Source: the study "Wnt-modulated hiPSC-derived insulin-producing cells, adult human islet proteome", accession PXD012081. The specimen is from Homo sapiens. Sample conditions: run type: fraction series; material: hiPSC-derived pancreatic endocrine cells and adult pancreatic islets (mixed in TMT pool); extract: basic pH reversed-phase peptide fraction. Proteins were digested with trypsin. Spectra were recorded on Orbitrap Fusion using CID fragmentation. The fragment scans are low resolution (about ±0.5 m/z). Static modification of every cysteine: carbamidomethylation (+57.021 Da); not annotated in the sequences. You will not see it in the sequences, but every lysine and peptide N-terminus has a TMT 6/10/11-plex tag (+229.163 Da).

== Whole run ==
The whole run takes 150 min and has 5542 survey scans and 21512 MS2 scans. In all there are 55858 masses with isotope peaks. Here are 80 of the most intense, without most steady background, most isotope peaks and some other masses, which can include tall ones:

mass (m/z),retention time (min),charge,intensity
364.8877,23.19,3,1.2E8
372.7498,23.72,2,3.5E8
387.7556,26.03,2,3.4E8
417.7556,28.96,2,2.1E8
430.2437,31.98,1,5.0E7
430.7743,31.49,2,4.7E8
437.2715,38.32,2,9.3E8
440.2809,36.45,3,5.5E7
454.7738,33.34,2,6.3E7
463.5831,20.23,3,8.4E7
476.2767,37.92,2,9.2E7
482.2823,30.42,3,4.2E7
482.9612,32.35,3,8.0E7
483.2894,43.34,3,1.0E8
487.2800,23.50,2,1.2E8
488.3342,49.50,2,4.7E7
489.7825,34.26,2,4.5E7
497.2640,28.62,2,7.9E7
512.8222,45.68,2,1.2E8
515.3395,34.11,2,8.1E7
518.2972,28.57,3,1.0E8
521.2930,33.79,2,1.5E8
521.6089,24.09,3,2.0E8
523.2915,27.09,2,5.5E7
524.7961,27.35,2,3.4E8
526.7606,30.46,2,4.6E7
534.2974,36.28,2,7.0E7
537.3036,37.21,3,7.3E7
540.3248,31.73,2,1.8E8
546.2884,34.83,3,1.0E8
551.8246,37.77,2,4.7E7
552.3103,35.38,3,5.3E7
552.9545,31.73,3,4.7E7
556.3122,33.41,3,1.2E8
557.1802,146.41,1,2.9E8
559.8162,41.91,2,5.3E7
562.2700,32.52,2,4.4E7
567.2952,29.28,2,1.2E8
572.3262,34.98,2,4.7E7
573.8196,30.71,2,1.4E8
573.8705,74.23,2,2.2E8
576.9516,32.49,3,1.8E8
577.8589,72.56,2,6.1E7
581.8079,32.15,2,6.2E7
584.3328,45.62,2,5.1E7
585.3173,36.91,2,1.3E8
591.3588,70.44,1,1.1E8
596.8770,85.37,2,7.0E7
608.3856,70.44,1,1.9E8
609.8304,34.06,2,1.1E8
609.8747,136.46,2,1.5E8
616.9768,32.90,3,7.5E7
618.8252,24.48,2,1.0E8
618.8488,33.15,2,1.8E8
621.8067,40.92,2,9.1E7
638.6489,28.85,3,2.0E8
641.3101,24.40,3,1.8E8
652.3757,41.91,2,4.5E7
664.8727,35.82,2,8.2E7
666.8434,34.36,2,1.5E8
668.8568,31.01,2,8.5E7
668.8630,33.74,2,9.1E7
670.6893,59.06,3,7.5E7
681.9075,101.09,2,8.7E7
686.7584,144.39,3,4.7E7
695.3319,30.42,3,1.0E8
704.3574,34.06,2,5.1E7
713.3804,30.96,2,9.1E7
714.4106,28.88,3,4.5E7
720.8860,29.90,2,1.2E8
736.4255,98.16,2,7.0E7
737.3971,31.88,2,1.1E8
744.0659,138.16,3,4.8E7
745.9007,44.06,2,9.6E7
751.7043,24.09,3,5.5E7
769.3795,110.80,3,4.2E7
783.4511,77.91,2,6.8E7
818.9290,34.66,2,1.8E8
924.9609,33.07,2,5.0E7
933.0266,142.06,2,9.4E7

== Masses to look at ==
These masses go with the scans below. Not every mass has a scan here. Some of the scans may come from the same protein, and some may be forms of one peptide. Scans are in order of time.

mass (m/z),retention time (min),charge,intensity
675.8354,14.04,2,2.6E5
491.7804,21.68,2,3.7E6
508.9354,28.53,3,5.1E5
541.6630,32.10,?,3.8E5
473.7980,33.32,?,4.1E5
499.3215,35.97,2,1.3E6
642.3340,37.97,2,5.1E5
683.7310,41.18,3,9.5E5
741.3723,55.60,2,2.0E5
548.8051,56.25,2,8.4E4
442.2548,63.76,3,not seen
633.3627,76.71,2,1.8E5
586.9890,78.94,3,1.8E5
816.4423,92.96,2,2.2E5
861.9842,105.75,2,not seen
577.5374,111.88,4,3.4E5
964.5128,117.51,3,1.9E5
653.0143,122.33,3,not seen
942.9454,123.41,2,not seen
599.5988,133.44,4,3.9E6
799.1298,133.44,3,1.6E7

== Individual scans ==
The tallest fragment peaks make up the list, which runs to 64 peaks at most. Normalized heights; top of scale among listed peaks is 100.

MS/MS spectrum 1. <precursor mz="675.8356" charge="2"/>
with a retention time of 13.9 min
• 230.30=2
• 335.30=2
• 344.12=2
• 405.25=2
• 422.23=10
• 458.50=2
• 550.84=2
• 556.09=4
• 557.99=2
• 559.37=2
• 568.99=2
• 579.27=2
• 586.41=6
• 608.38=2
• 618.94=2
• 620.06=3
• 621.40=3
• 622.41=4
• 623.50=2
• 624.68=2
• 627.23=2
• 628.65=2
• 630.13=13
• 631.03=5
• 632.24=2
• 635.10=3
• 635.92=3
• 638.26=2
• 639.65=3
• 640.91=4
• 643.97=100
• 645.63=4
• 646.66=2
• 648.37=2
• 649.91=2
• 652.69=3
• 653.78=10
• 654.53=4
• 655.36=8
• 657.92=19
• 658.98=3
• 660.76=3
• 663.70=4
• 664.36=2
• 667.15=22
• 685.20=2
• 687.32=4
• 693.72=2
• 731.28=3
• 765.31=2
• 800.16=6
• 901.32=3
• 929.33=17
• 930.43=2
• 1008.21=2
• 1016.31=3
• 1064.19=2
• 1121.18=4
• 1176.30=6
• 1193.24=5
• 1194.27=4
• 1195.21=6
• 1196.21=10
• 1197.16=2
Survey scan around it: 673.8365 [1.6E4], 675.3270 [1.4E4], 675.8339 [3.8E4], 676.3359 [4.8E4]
Suggested sequence: GGNQTLESCR, probability 99%
From: Desmocollin-3 (DSC3, Q14574), a common contaminant
Labelled peaks: 344.12 b2+ | 422.23 y3+ | 586.41 b4+ | 664.36 y5+ | 687.32 b5+ | 765.31 y6+ | 929.33 b7+ | 930.43 b7+ iso1 | 1016.31 b8+

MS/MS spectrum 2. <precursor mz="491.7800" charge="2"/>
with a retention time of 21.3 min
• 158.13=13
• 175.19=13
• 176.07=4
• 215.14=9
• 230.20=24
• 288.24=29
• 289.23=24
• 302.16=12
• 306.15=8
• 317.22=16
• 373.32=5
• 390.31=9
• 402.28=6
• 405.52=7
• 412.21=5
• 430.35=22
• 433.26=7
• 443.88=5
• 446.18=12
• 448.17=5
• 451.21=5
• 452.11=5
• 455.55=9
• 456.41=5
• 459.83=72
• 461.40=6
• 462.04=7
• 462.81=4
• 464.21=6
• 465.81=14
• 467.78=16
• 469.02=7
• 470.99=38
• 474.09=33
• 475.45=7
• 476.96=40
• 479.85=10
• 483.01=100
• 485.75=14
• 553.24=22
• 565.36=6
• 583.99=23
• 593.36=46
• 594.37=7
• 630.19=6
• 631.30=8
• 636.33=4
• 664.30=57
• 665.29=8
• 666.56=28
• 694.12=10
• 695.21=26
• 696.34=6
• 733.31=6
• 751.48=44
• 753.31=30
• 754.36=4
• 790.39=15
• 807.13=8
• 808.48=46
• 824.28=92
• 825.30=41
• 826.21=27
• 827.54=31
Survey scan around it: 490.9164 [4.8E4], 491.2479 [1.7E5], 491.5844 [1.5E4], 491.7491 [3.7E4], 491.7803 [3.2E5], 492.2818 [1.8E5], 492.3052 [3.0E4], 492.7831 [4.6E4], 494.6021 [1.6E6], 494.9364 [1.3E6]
Suggested sequence: SLSAYGR, probability 65%; anything else, probability 35%
From: NADPH-dependent 3-demethoxyubiquinone 3-hydroxylase, mitochondrial (COQ7, Q99807), if the peptide is right
Labelled peaks: 158.13 y1-NH3+ | 175.19 y1+ | 215.14 y2-NH3+ | 317.22 b1+ | 402.28 a2+ | 430.35 b2+ | 483.01 precursor-H2O++ | 553.24 y5+ | 751.48 b5+ | 790.39 b6-H2O+ | 808.48 b6+

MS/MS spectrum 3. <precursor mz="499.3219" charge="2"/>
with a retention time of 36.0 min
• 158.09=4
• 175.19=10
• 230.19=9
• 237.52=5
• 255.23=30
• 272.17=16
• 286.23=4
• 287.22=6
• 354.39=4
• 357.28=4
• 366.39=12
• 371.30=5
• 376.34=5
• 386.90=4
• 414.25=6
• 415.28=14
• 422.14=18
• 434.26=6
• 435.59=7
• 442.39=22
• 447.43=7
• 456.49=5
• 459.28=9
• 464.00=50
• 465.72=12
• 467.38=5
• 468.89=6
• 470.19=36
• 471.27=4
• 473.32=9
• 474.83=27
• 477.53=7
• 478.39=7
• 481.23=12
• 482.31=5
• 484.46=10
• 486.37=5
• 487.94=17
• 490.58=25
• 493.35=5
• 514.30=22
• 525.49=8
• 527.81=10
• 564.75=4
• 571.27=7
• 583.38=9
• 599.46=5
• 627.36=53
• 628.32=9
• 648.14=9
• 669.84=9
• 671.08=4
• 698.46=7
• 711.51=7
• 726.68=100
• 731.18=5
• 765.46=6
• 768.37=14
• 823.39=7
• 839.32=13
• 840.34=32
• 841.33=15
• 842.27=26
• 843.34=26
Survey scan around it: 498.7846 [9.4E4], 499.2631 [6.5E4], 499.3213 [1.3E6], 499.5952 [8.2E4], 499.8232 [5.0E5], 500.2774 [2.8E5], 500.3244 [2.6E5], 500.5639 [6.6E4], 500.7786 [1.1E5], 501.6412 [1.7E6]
Suggested sequence: GQVLVPR, probability 99%
From: Neurobeachin-like protein 2 (NBEAL2, Q6ZNJ1)
Labelled peaks: 158.09 y1-NH3+ | 175.19 y1+ | 255.23 y2-NH3+ | 272.17 y2+ | 287.22 b1+ | 371.30 y3+ | 415.28 b2+ | 467.38 y4-NH3+ | 484.46 y4+ | 486.37 a3+ | 490.58 precursor-H2O++ | 514.30 b3+ | 583.38 y5+ | 599.46 a4+ | 627.36 b4+ | 628.32 b4+ iso1 | 698.46 a5+ | 711.51 y6+ | 726.68 b5+

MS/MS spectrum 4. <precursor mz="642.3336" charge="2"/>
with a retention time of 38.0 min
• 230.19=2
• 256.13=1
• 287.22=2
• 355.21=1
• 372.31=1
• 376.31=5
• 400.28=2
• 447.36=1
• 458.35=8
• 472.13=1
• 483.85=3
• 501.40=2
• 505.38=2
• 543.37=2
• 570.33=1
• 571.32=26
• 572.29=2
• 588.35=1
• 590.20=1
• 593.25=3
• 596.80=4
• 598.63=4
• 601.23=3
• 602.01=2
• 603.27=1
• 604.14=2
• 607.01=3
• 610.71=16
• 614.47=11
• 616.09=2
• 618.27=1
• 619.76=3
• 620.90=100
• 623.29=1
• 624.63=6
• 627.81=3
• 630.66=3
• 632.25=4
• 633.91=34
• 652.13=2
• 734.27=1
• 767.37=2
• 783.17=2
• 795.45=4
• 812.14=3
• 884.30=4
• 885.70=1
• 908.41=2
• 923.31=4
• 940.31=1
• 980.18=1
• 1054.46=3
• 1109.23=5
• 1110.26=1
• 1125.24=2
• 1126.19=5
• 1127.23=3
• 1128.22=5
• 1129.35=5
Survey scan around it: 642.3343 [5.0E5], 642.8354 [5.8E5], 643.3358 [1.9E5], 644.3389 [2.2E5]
Suggested sequence: GLTMYQGER, probability 99%
From: Hephaestin (HEPH, Q9BQS7)
Labelled peaks: 501.40 b3+ | 614.47 b4-H2O+ | 632.25 b4+ | 795.45 b5+ | 884.30 y7+ | 923.31 b6+

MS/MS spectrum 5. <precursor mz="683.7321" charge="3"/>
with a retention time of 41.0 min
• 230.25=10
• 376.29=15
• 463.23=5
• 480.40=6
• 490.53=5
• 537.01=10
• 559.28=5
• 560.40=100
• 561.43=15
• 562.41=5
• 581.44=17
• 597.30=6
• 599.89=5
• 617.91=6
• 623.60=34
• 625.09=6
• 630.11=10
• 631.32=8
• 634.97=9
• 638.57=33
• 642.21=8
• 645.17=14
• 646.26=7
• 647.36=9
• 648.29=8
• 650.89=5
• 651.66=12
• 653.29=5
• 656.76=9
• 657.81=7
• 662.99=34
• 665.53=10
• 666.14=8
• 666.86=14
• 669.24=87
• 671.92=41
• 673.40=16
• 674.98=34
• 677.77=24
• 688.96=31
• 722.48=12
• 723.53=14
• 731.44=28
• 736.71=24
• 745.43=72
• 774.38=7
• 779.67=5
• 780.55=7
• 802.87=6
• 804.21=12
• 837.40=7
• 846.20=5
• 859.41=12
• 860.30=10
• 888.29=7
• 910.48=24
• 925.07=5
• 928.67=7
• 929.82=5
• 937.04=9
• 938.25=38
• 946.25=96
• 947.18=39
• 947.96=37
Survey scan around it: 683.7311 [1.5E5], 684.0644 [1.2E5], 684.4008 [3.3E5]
Suggested sequence: TNTEEKNTLPSK, probability 99%
From: Thymosin beta-15A (TMSB15A, P0CG34)
Labelled peaks: 376.29 y1+ | 463.23 y2+ | 560.40 y3+ | 561.43 y3+ iso1 | 581.44 b6++ | 623.60 y7++ | 638.57 b7++ | 647.36 a4+ | 673.40 y4+ | 677.77 precursor-H2O+++ | 688.96 b8++ | 745.43 b9++ | 774.38 y5+ | 802.87 y10++ | 804.21 b5+ | 837.40 b11++

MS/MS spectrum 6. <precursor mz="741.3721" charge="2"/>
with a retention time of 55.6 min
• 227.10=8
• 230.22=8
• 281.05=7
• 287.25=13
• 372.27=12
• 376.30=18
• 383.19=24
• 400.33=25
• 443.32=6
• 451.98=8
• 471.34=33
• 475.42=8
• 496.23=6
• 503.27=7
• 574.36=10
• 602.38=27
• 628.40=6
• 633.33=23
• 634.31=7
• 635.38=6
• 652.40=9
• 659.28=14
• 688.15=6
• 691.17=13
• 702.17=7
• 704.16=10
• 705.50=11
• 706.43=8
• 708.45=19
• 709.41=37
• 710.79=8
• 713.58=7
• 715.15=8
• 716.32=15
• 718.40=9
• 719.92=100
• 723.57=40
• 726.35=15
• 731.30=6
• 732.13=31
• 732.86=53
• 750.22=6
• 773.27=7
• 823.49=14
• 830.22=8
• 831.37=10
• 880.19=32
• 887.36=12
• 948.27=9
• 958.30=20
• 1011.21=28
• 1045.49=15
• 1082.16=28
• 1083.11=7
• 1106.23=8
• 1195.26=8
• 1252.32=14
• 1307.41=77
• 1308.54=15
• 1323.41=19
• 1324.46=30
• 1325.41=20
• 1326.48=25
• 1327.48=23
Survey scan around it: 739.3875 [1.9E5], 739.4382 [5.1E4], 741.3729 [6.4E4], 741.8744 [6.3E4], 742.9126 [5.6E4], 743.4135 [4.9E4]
Suggested sequence: GLAMGGGGGASFDR, probability 99%
From: Heterogeneous nuclear ribonucleoprotein M (HNRNPM, P52272)
Labelled peaks: 287.25 b1+ | 372.27 a2+ | 400.33 b2+ | 443.32 a3+ | 471.34 b3+ | 574.36 a4+ | 602.38 b4+ | 652.40 y6+ | 659.28 b5+ | 688.15 a6+ | 691.17 y7-H2O+ | 709.41 y7+ | 716.32 b6+ | 732.13 precursor-H2O++ | 773.27 b7+ | 823.49 y9+ | 830.22 b8+ | 880.19 y10+ | 887.36 b9+ | 958.30 b10+ | 1011.21 y11+ | 1045.49 b11+ | 1082.16 y12+ | 1083.11 y12+ iso1 | 1195.26 y13+ | 1307.41 b13+ | 1308.54 b13+ iso1

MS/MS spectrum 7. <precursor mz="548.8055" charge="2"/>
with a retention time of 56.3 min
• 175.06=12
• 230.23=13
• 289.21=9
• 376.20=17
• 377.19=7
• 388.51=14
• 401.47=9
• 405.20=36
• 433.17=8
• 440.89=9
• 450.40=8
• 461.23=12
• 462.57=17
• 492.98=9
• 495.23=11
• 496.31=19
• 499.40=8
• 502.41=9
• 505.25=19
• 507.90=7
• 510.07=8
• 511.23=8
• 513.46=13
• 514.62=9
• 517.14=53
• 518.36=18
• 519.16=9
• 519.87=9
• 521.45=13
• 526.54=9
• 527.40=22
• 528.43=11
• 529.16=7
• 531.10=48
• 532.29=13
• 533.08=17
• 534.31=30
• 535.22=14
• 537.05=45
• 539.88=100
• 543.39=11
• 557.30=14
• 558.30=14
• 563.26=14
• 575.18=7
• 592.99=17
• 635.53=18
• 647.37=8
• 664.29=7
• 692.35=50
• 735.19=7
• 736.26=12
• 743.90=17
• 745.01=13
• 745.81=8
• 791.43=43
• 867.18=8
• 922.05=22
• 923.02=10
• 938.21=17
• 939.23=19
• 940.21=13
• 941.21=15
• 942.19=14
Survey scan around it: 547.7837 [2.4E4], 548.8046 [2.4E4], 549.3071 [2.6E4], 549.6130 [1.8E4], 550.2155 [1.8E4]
Suggested sequence: GYIEVMR, probability 95%
From: Protein phosphatase 1 regulatory subunit 12C (PPP1R12C, Q9BZL4)
Labelled peaks: 175.06 y1+ | 405.20 y3+ | 433.17 b2-NH3+ | 534.31 y4+ | 535.22 y4+ iso1 | 539.88 precursor-H2O++ | 563.26 b3+ | 647.37 y5+ | 664.29 a4+ | 692.35 b4+ | 791.43 b5+

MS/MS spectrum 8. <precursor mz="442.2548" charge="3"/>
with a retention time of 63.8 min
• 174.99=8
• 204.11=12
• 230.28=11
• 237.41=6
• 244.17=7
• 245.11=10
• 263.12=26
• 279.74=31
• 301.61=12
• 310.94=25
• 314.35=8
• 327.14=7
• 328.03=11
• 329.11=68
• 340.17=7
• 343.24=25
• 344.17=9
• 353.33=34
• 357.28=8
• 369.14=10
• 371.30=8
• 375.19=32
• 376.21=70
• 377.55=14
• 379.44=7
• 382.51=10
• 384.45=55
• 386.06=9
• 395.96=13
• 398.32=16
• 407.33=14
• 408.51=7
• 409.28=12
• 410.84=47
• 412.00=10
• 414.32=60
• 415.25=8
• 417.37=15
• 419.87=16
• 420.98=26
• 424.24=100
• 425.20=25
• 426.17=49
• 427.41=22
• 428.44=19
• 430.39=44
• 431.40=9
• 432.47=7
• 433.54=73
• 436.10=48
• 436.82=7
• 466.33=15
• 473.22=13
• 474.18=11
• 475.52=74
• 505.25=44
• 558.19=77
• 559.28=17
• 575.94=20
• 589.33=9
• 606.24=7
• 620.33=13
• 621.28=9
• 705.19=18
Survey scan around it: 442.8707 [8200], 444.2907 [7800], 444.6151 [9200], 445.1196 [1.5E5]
Suggested sequence: SLQFDEK, probability 99%
From: RPA-interacting protein (RPAIN, Q86UA6)
Labelled peaks: 353.33 b4++ | 376.21 y1+ | 384.45 y4++ | 410.84 b5++ | 430.39 b2+ | 431.40 b2+ iso1 | 475.52 b6++ | 505.25 y2+ | 558.19 b3+ | 559.28 b3+ iso1 | 620.33 y3+

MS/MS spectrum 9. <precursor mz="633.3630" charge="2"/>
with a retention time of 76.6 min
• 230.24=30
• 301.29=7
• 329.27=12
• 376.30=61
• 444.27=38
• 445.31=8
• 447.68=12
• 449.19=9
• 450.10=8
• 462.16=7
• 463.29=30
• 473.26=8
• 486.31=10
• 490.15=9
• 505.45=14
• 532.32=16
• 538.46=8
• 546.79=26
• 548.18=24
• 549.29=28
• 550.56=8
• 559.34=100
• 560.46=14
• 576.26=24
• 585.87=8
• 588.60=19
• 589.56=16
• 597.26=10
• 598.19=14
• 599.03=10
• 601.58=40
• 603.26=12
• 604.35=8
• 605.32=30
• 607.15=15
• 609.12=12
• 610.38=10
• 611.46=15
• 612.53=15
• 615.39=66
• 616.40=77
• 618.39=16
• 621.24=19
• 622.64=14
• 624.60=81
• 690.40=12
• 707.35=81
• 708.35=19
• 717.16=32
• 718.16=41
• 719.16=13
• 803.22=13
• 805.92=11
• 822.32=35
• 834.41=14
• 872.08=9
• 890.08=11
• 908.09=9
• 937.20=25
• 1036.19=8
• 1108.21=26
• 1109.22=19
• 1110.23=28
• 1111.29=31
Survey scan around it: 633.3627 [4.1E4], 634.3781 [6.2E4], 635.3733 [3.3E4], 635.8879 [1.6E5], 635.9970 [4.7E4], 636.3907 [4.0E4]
Suggested sequence: VDDMLSK, probability 99%
From: Polycomb protein SUZ12 (SUZ12, Q15022)
Labelled peaks: 301.29 a1+ | 329.27 b1+ | 376.30 y1+ | 444.27 b2+ | 463.29 y2+ | 559.34 b3+ | 560.46 b3+ iso1 | 576.26 y3+ | 624.60 precursor-H2O++ | 690.40 b4+ or y4-NH3+ | 707.35 y4+ | 708.35 y4+ iso1 | 803.22 b5+ | 822.32 y5+

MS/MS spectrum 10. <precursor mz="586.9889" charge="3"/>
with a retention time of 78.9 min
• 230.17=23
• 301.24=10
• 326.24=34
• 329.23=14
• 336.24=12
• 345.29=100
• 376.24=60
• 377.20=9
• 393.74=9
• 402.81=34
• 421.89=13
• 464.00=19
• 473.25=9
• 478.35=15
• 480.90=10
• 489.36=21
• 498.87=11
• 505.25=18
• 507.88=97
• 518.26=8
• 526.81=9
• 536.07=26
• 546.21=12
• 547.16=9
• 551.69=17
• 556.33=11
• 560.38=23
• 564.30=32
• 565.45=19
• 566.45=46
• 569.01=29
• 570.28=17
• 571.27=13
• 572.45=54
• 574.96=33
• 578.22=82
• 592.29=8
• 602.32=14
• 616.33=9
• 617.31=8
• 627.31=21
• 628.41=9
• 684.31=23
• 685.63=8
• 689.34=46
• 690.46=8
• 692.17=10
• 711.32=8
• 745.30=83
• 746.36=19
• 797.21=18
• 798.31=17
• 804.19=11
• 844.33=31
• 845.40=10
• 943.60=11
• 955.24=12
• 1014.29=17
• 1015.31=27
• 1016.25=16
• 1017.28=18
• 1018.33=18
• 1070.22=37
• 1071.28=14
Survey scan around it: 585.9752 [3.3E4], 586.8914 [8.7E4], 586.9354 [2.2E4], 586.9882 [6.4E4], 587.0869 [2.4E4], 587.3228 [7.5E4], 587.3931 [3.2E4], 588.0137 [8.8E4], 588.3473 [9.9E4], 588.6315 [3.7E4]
Suggested sequence: GESIEPLDPSEK, probability 99%
From: Receptor tyrosine-protein kinase erbB-3 (ERBB3, P21860)
Labelled peaks: 345.29 y4++ | 376.24 y1+ | 377.20 y1+ iso1 | 402.81 y5++ | 421.89 b6++ | 478.35 b7++ | 505.25 y2+ | 507.88 y7++ | 536.07 b8++ | 572.45 y8++ | 592.29 y3+ | 616.33 b4+ | 689.34 y4+ | 690.46 y4+ iso1 | 745.30 b5+ | 746.36 b5+ iso1 | 804.19 y5+

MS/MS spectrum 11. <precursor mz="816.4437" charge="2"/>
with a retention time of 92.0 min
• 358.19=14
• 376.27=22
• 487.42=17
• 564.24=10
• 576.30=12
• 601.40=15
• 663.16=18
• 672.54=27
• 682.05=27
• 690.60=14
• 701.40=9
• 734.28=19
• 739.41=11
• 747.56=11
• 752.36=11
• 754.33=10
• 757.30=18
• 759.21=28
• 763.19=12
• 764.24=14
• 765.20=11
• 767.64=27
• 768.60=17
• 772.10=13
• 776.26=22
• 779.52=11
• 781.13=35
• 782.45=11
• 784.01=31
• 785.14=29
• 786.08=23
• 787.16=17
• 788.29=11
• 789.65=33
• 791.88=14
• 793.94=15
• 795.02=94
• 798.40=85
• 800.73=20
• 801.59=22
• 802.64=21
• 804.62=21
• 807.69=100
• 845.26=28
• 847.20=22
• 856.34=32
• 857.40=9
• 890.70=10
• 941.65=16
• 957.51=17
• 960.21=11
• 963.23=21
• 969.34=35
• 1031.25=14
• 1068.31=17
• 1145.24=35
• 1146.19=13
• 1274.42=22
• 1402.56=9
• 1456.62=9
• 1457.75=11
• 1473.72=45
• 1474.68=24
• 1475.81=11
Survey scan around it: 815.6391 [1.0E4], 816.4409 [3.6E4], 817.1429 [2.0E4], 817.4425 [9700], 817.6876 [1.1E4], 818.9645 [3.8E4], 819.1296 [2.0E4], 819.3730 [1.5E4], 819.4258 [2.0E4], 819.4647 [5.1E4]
Suggested sequence: QENALAIVNSGMR, probability 99%
From: Aldehyde oxidase (AOX1, Q06278)
Labelled peaks: 358.19 b1+ | 564.24 y5+ or y11-H2O++ | 663.16 y6+ | 757.30 a5+ | 759.21 y7-NH3+ | 776.26 y7+ | 807.69 precursor-H2O++ | 847.20 y8+ | 856.34 b6+ | 857.40 b6+ iso1 | 960.21 y9+ | 969.34 b7+ | 1031.25 y10+ | 1068.31 b8+ | 1145.24 y11+ | 1146.19 y11+ iso1 | 1274.42 y12+ | 1457.75 b12+

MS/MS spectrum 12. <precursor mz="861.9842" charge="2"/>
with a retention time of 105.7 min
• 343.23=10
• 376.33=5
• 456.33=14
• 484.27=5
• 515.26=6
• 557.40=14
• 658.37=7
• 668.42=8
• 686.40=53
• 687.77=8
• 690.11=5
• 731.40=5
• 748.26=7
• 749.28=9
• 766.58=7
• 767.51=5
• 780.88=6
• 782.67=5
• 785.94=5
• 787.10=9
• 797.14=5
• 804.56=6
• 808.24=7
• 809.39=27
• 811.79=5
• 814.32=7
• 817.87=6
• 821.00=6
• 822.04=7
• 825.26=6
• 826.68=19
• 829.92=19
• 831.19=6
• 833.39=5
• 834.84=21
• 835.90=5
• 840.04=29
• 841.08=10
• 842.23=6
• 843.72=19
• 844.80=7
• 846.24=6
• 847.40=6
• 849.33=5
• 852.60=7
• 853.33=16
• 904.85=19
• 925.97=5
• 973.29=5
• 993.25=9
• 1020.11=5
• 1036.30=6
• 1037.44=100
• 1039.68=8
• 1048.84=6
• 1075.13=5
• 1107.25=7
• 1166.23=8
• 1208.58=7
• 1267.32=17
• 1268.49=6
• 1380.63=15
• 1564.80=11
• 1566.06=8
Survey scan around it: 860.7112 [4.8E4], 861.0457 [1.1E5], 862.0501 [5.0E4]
Suggested sequence: LLTEPPLNTPENR, probability 99%
From: Actin-related protein 3 (ACTR3, P61158)
Labelled peaks: 343.23 b1+ | 456.33 b2+ | 515.26 y4+ | 557.40 b3+ | 658.37 a4+ | 668.42 b4-H2O+ | 686.40 b4+ | 825.26 y7-H2O+ | 1037.44 y9+ | 1208.58 b9+ | 1267.32 y11+ | 1268.49 y11+ iso1 | 1380.63 y12+

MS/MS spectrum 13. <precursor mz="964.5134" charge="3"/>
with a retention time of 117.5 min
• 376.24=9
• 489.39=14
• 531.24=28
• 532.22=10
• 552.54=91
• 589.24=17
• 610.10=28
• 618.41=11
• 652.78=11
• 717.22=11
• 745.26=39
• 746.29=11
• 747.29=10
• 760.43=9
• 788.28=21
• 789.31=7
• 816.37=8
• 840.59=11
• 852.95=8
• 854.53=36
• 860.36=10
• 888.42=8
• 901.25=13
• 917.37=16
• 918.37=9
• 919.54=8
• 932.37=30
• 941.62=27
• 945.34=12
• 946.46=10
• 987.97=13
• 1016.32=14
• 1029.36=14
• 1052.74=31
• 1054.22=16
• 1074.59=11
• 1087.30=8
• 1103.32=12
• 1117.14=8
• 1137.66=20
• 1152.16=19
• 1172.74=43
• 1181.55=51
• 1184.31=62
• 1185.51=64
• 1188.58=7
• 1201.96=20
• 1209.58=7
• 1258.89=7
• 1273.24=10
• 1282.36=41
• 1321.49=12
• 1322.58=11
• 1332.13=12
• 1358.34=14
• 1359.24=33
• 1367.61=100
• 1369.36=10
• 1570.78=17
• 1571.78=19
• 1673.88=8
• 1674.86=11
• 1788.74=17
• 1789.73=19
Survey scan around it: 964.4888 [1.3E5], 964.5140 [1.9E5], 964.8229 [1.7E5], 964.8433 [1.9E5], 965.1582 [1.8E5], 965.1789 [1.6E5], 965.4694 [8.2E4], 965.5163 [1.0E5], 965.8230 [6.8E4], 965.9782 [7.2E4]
Suggested sequence: VSDQELQSANASVDDSRLEELK, probability 90%
From: Ubiquitin-like modifier-activating enzyme 1 (UBA1, P22314)
Labelled peaks: 376.24 y1+ | 489.39 y2+ | 531.24 b3+ | 532.22 b3+ iso1 | 552.54 y7++ | 610.10 y8++ | 618.41 y3+ | 745.26 y18+++ | 760.43 y11++ | 788.28 b5+ | 789.31 b5+ iso1 | 852.95 y13++ | 860.36 y5+ | 888.42 y14++ | 901.25 b6+ | 932.37 y15++ | 1016.32 b17++ or y6+ | 1029.36 b7+ | 1052.74 y17++ | 1117.14 y18++ | 1137.66 b19++ | 1181.55 y19++ | 1201.96 b20++ | 1258.89 b21++ | 1273.24 y21-H2O++ | 1282.36 y21++ | 1673.88 b14+ | 1674.86 b14+ iso1 | 1788.74 b15+ | 1789.73 b15+ iso1

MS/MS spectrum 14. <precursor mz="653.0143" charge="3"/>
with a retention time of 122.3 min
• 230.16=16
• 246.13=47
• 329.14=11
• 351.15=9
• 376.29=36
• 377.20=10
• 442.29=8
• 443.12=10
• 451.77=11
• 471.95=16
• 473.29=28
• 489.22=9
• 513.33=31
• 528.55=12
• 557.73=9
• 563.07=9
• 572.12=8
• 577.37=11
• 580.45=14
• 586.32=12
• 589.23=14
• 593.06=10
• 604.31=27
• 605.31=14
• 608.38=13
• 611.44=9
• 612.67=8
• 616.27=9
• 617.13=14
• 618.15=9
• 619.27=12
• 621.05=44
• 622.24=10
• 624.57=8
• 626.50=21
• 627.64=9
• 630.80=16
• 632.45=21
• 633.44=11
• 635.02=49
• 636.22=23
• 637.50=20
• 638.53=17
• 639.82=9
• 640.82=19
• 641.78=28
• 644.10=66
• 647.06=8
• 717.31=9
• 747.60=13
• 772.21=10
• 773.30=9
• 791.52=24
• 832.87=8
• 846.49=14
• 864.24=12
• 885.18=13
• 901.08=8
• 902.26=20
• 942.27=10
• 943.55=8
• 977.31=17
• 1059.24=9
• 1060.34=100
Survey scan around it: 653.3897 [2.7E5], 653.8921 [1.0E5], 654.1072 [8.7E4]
Suggested sequence: none found

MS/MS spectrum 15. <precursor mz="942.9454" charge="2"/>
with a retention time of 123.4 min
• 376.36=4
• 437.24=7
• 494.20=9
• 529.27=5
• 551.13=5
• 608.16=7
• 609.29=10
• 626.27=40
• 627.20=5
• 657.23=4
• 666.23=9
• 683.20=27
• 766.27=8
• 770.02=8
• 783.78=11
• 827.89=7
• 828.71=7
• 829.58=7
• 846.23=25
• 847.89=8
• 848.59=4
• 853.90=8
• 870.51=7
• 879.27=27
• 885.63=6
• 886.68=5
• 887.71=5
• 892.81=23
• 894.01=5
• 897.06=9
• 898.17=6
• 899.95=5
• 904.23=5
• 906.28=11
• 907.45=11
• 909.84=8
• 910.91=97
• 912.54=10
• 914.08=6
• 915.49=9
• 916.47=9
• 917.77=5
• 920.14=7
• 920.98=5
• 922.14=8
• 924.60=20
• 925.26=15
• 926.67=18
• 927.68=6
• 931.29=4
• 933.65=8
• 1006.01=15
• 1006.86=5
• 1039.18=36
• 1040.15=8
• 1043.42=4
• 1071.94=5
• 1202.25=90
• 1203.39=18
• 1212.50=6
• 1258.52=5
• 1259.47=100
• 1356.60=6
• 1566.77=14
Suggested sequence: VYGGCLCYGPPIENG, probability 99%
From: Threonine--tRNA ligase 1, cytoplasmic (TARS1, P26639)
Labelled peaks: 529.27 y5+ | 608.16 y6-H2O+ | 609.29 y6-NH3+ | 626.27 y6+ | 627.20 y6+ iso1 | 666.23 y7-NH3+ | 683.20 y7+ | 766.27 b5+ | 846.23 y8+ | 879.27 b6+ | 933.65 precursor-H2O++ | 1006.01 y9+ | 1006.86 y9+ iso1 | 1039.18 b7+ | 1040.15 b7+ iso1 | 1202.25 b8+ | 1203.39 b8+ iso1 | 1259.47 b9+ | 1356.60 b10+ | 1566.77 b12+

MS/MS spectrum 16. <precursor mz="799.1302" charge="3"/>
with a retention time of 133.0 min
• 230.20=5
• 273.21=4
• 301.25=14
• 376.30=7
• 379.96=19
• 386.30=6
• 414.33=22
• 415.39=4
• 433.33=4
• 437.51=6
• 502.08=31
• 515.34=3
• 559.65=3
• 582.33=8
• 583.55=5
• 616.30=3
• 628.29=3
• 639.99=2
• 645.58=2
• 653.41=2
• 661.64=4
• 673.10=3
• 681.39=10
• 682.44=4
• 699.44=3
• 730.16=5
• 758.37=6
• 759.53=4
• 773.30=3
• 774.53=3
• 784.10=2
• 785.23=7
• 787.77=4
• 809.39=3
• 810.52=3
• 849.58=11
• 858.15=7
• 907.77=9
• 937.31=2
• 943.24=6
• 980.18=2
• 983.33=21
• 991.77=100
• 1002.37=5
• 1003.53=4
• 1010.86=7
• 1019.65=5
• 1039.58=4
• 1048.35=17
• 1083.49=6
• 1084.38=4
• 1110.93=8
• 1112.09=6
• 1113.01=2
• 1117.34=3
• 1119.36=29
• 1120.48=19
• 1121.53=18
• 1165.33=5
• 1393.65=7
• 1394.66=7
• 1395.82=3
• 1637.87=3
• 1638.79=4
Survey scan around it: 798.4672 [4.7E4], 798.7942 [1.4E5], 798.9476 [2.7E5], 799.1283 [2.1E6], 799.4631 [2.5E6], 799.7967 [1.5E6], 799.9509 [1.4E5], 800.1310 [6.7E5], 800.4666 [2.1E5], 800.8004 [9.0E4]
Suggested sequence: ALPAVQQNNLDEDLIRK, probability 99%
From: Ubiquitin-like modifier-activating enzyme 1 (UBA1, P22314)
Labelled peaks: 273.21 a1+ | 301.25 b1+ | 376.30 y1+ | 379.96 y4++ | 386.30 a2+ | 414.33 b2+ | 415.39 b2+ iso1 | 502.08 y6++ | 515.34 y2-NH3+ | 582.33 b4+ | 639.99 b10++ | 645.58 y3+ | 653.41 a5+ | 673.10 y9++ | 681.39 b5+ | 682.44 b5+ iso1 | 730.16 y10++ | 758.37 y4+ | 759.53 y4+ iso1 | 809.39 b6+ | 858.15 y12++ | 907.77 y13++ | 943.24 y14++ | 983.33 y15-NH3++ | 991.77 y15++ | 1048.35 y16++ | 1393.65 b11+ | 1394.66 b11+ iso1 | 1637.87 b13+ | 1638.79 b13+ iso1

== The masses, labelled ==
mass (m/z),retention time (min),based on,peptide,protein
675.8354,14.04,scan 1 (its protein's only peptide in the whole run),GGNQTLESCR,"DSC3, a contaminant (rests on one peptide)"
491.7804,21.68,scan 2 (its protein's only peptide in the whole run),SLSAYGR (uncertain),"COQ7, if the peptide is right (rests on one peptide)"
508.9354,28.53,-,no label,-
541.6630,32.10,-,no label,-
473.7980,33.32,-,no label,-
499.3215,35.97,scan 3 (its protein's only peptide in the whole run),GQVLVPR,NBEAL2 (rests on one peptide)
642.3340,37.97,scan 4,GLTMYQGER,HEPH
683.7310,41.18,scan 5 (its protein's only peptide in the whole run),TNTEEKNTLPSK,TMSB15A (rests on one peptide)
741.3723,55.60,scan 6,GLAMGGGGGASFDR,HNRNPM
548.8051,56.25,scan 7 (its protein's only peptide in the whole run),GYIEVMR,PPP1R12C (rests on one peptide)
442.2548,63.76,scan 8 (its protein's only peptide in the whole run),SLQFDEK,RPAIN (rests on one peptide)
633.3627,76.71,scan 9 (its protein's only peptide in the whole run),VDDMLSK,SUZ12 (rests on one peptide)
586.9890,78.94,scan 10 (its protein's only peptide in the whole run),GESIEPLDPSEK,ERBB3 (rests on one peptide)
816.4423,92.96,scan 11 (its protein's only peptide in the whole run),QENALAIVNSGMR,AOX1 (rests on one peptide)
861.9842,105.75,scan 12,LLTEPPLNTPENR,ACTR3
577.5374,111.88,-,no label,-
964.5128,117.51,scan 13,VSDQELQSANASVDDSRLEELK,UBA1
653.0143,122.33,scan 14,no label,-
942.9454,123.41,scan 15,VYGGCLCYGPPIENG,TARS1
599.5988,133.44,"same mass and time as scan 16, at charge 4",ALPAVQQNNLDEDLIRK,UBA1
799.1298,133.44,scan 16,ALPAVQQNNLDEDLIRK,UBA1

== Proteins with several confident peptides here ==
- Scans 13 and 16: 2 peptides of Ubiquitin-like modifier-activating enzyme 1 (UBA1, P22314). These scans cover residues 369-385 and 809-830 of its 1058 residues.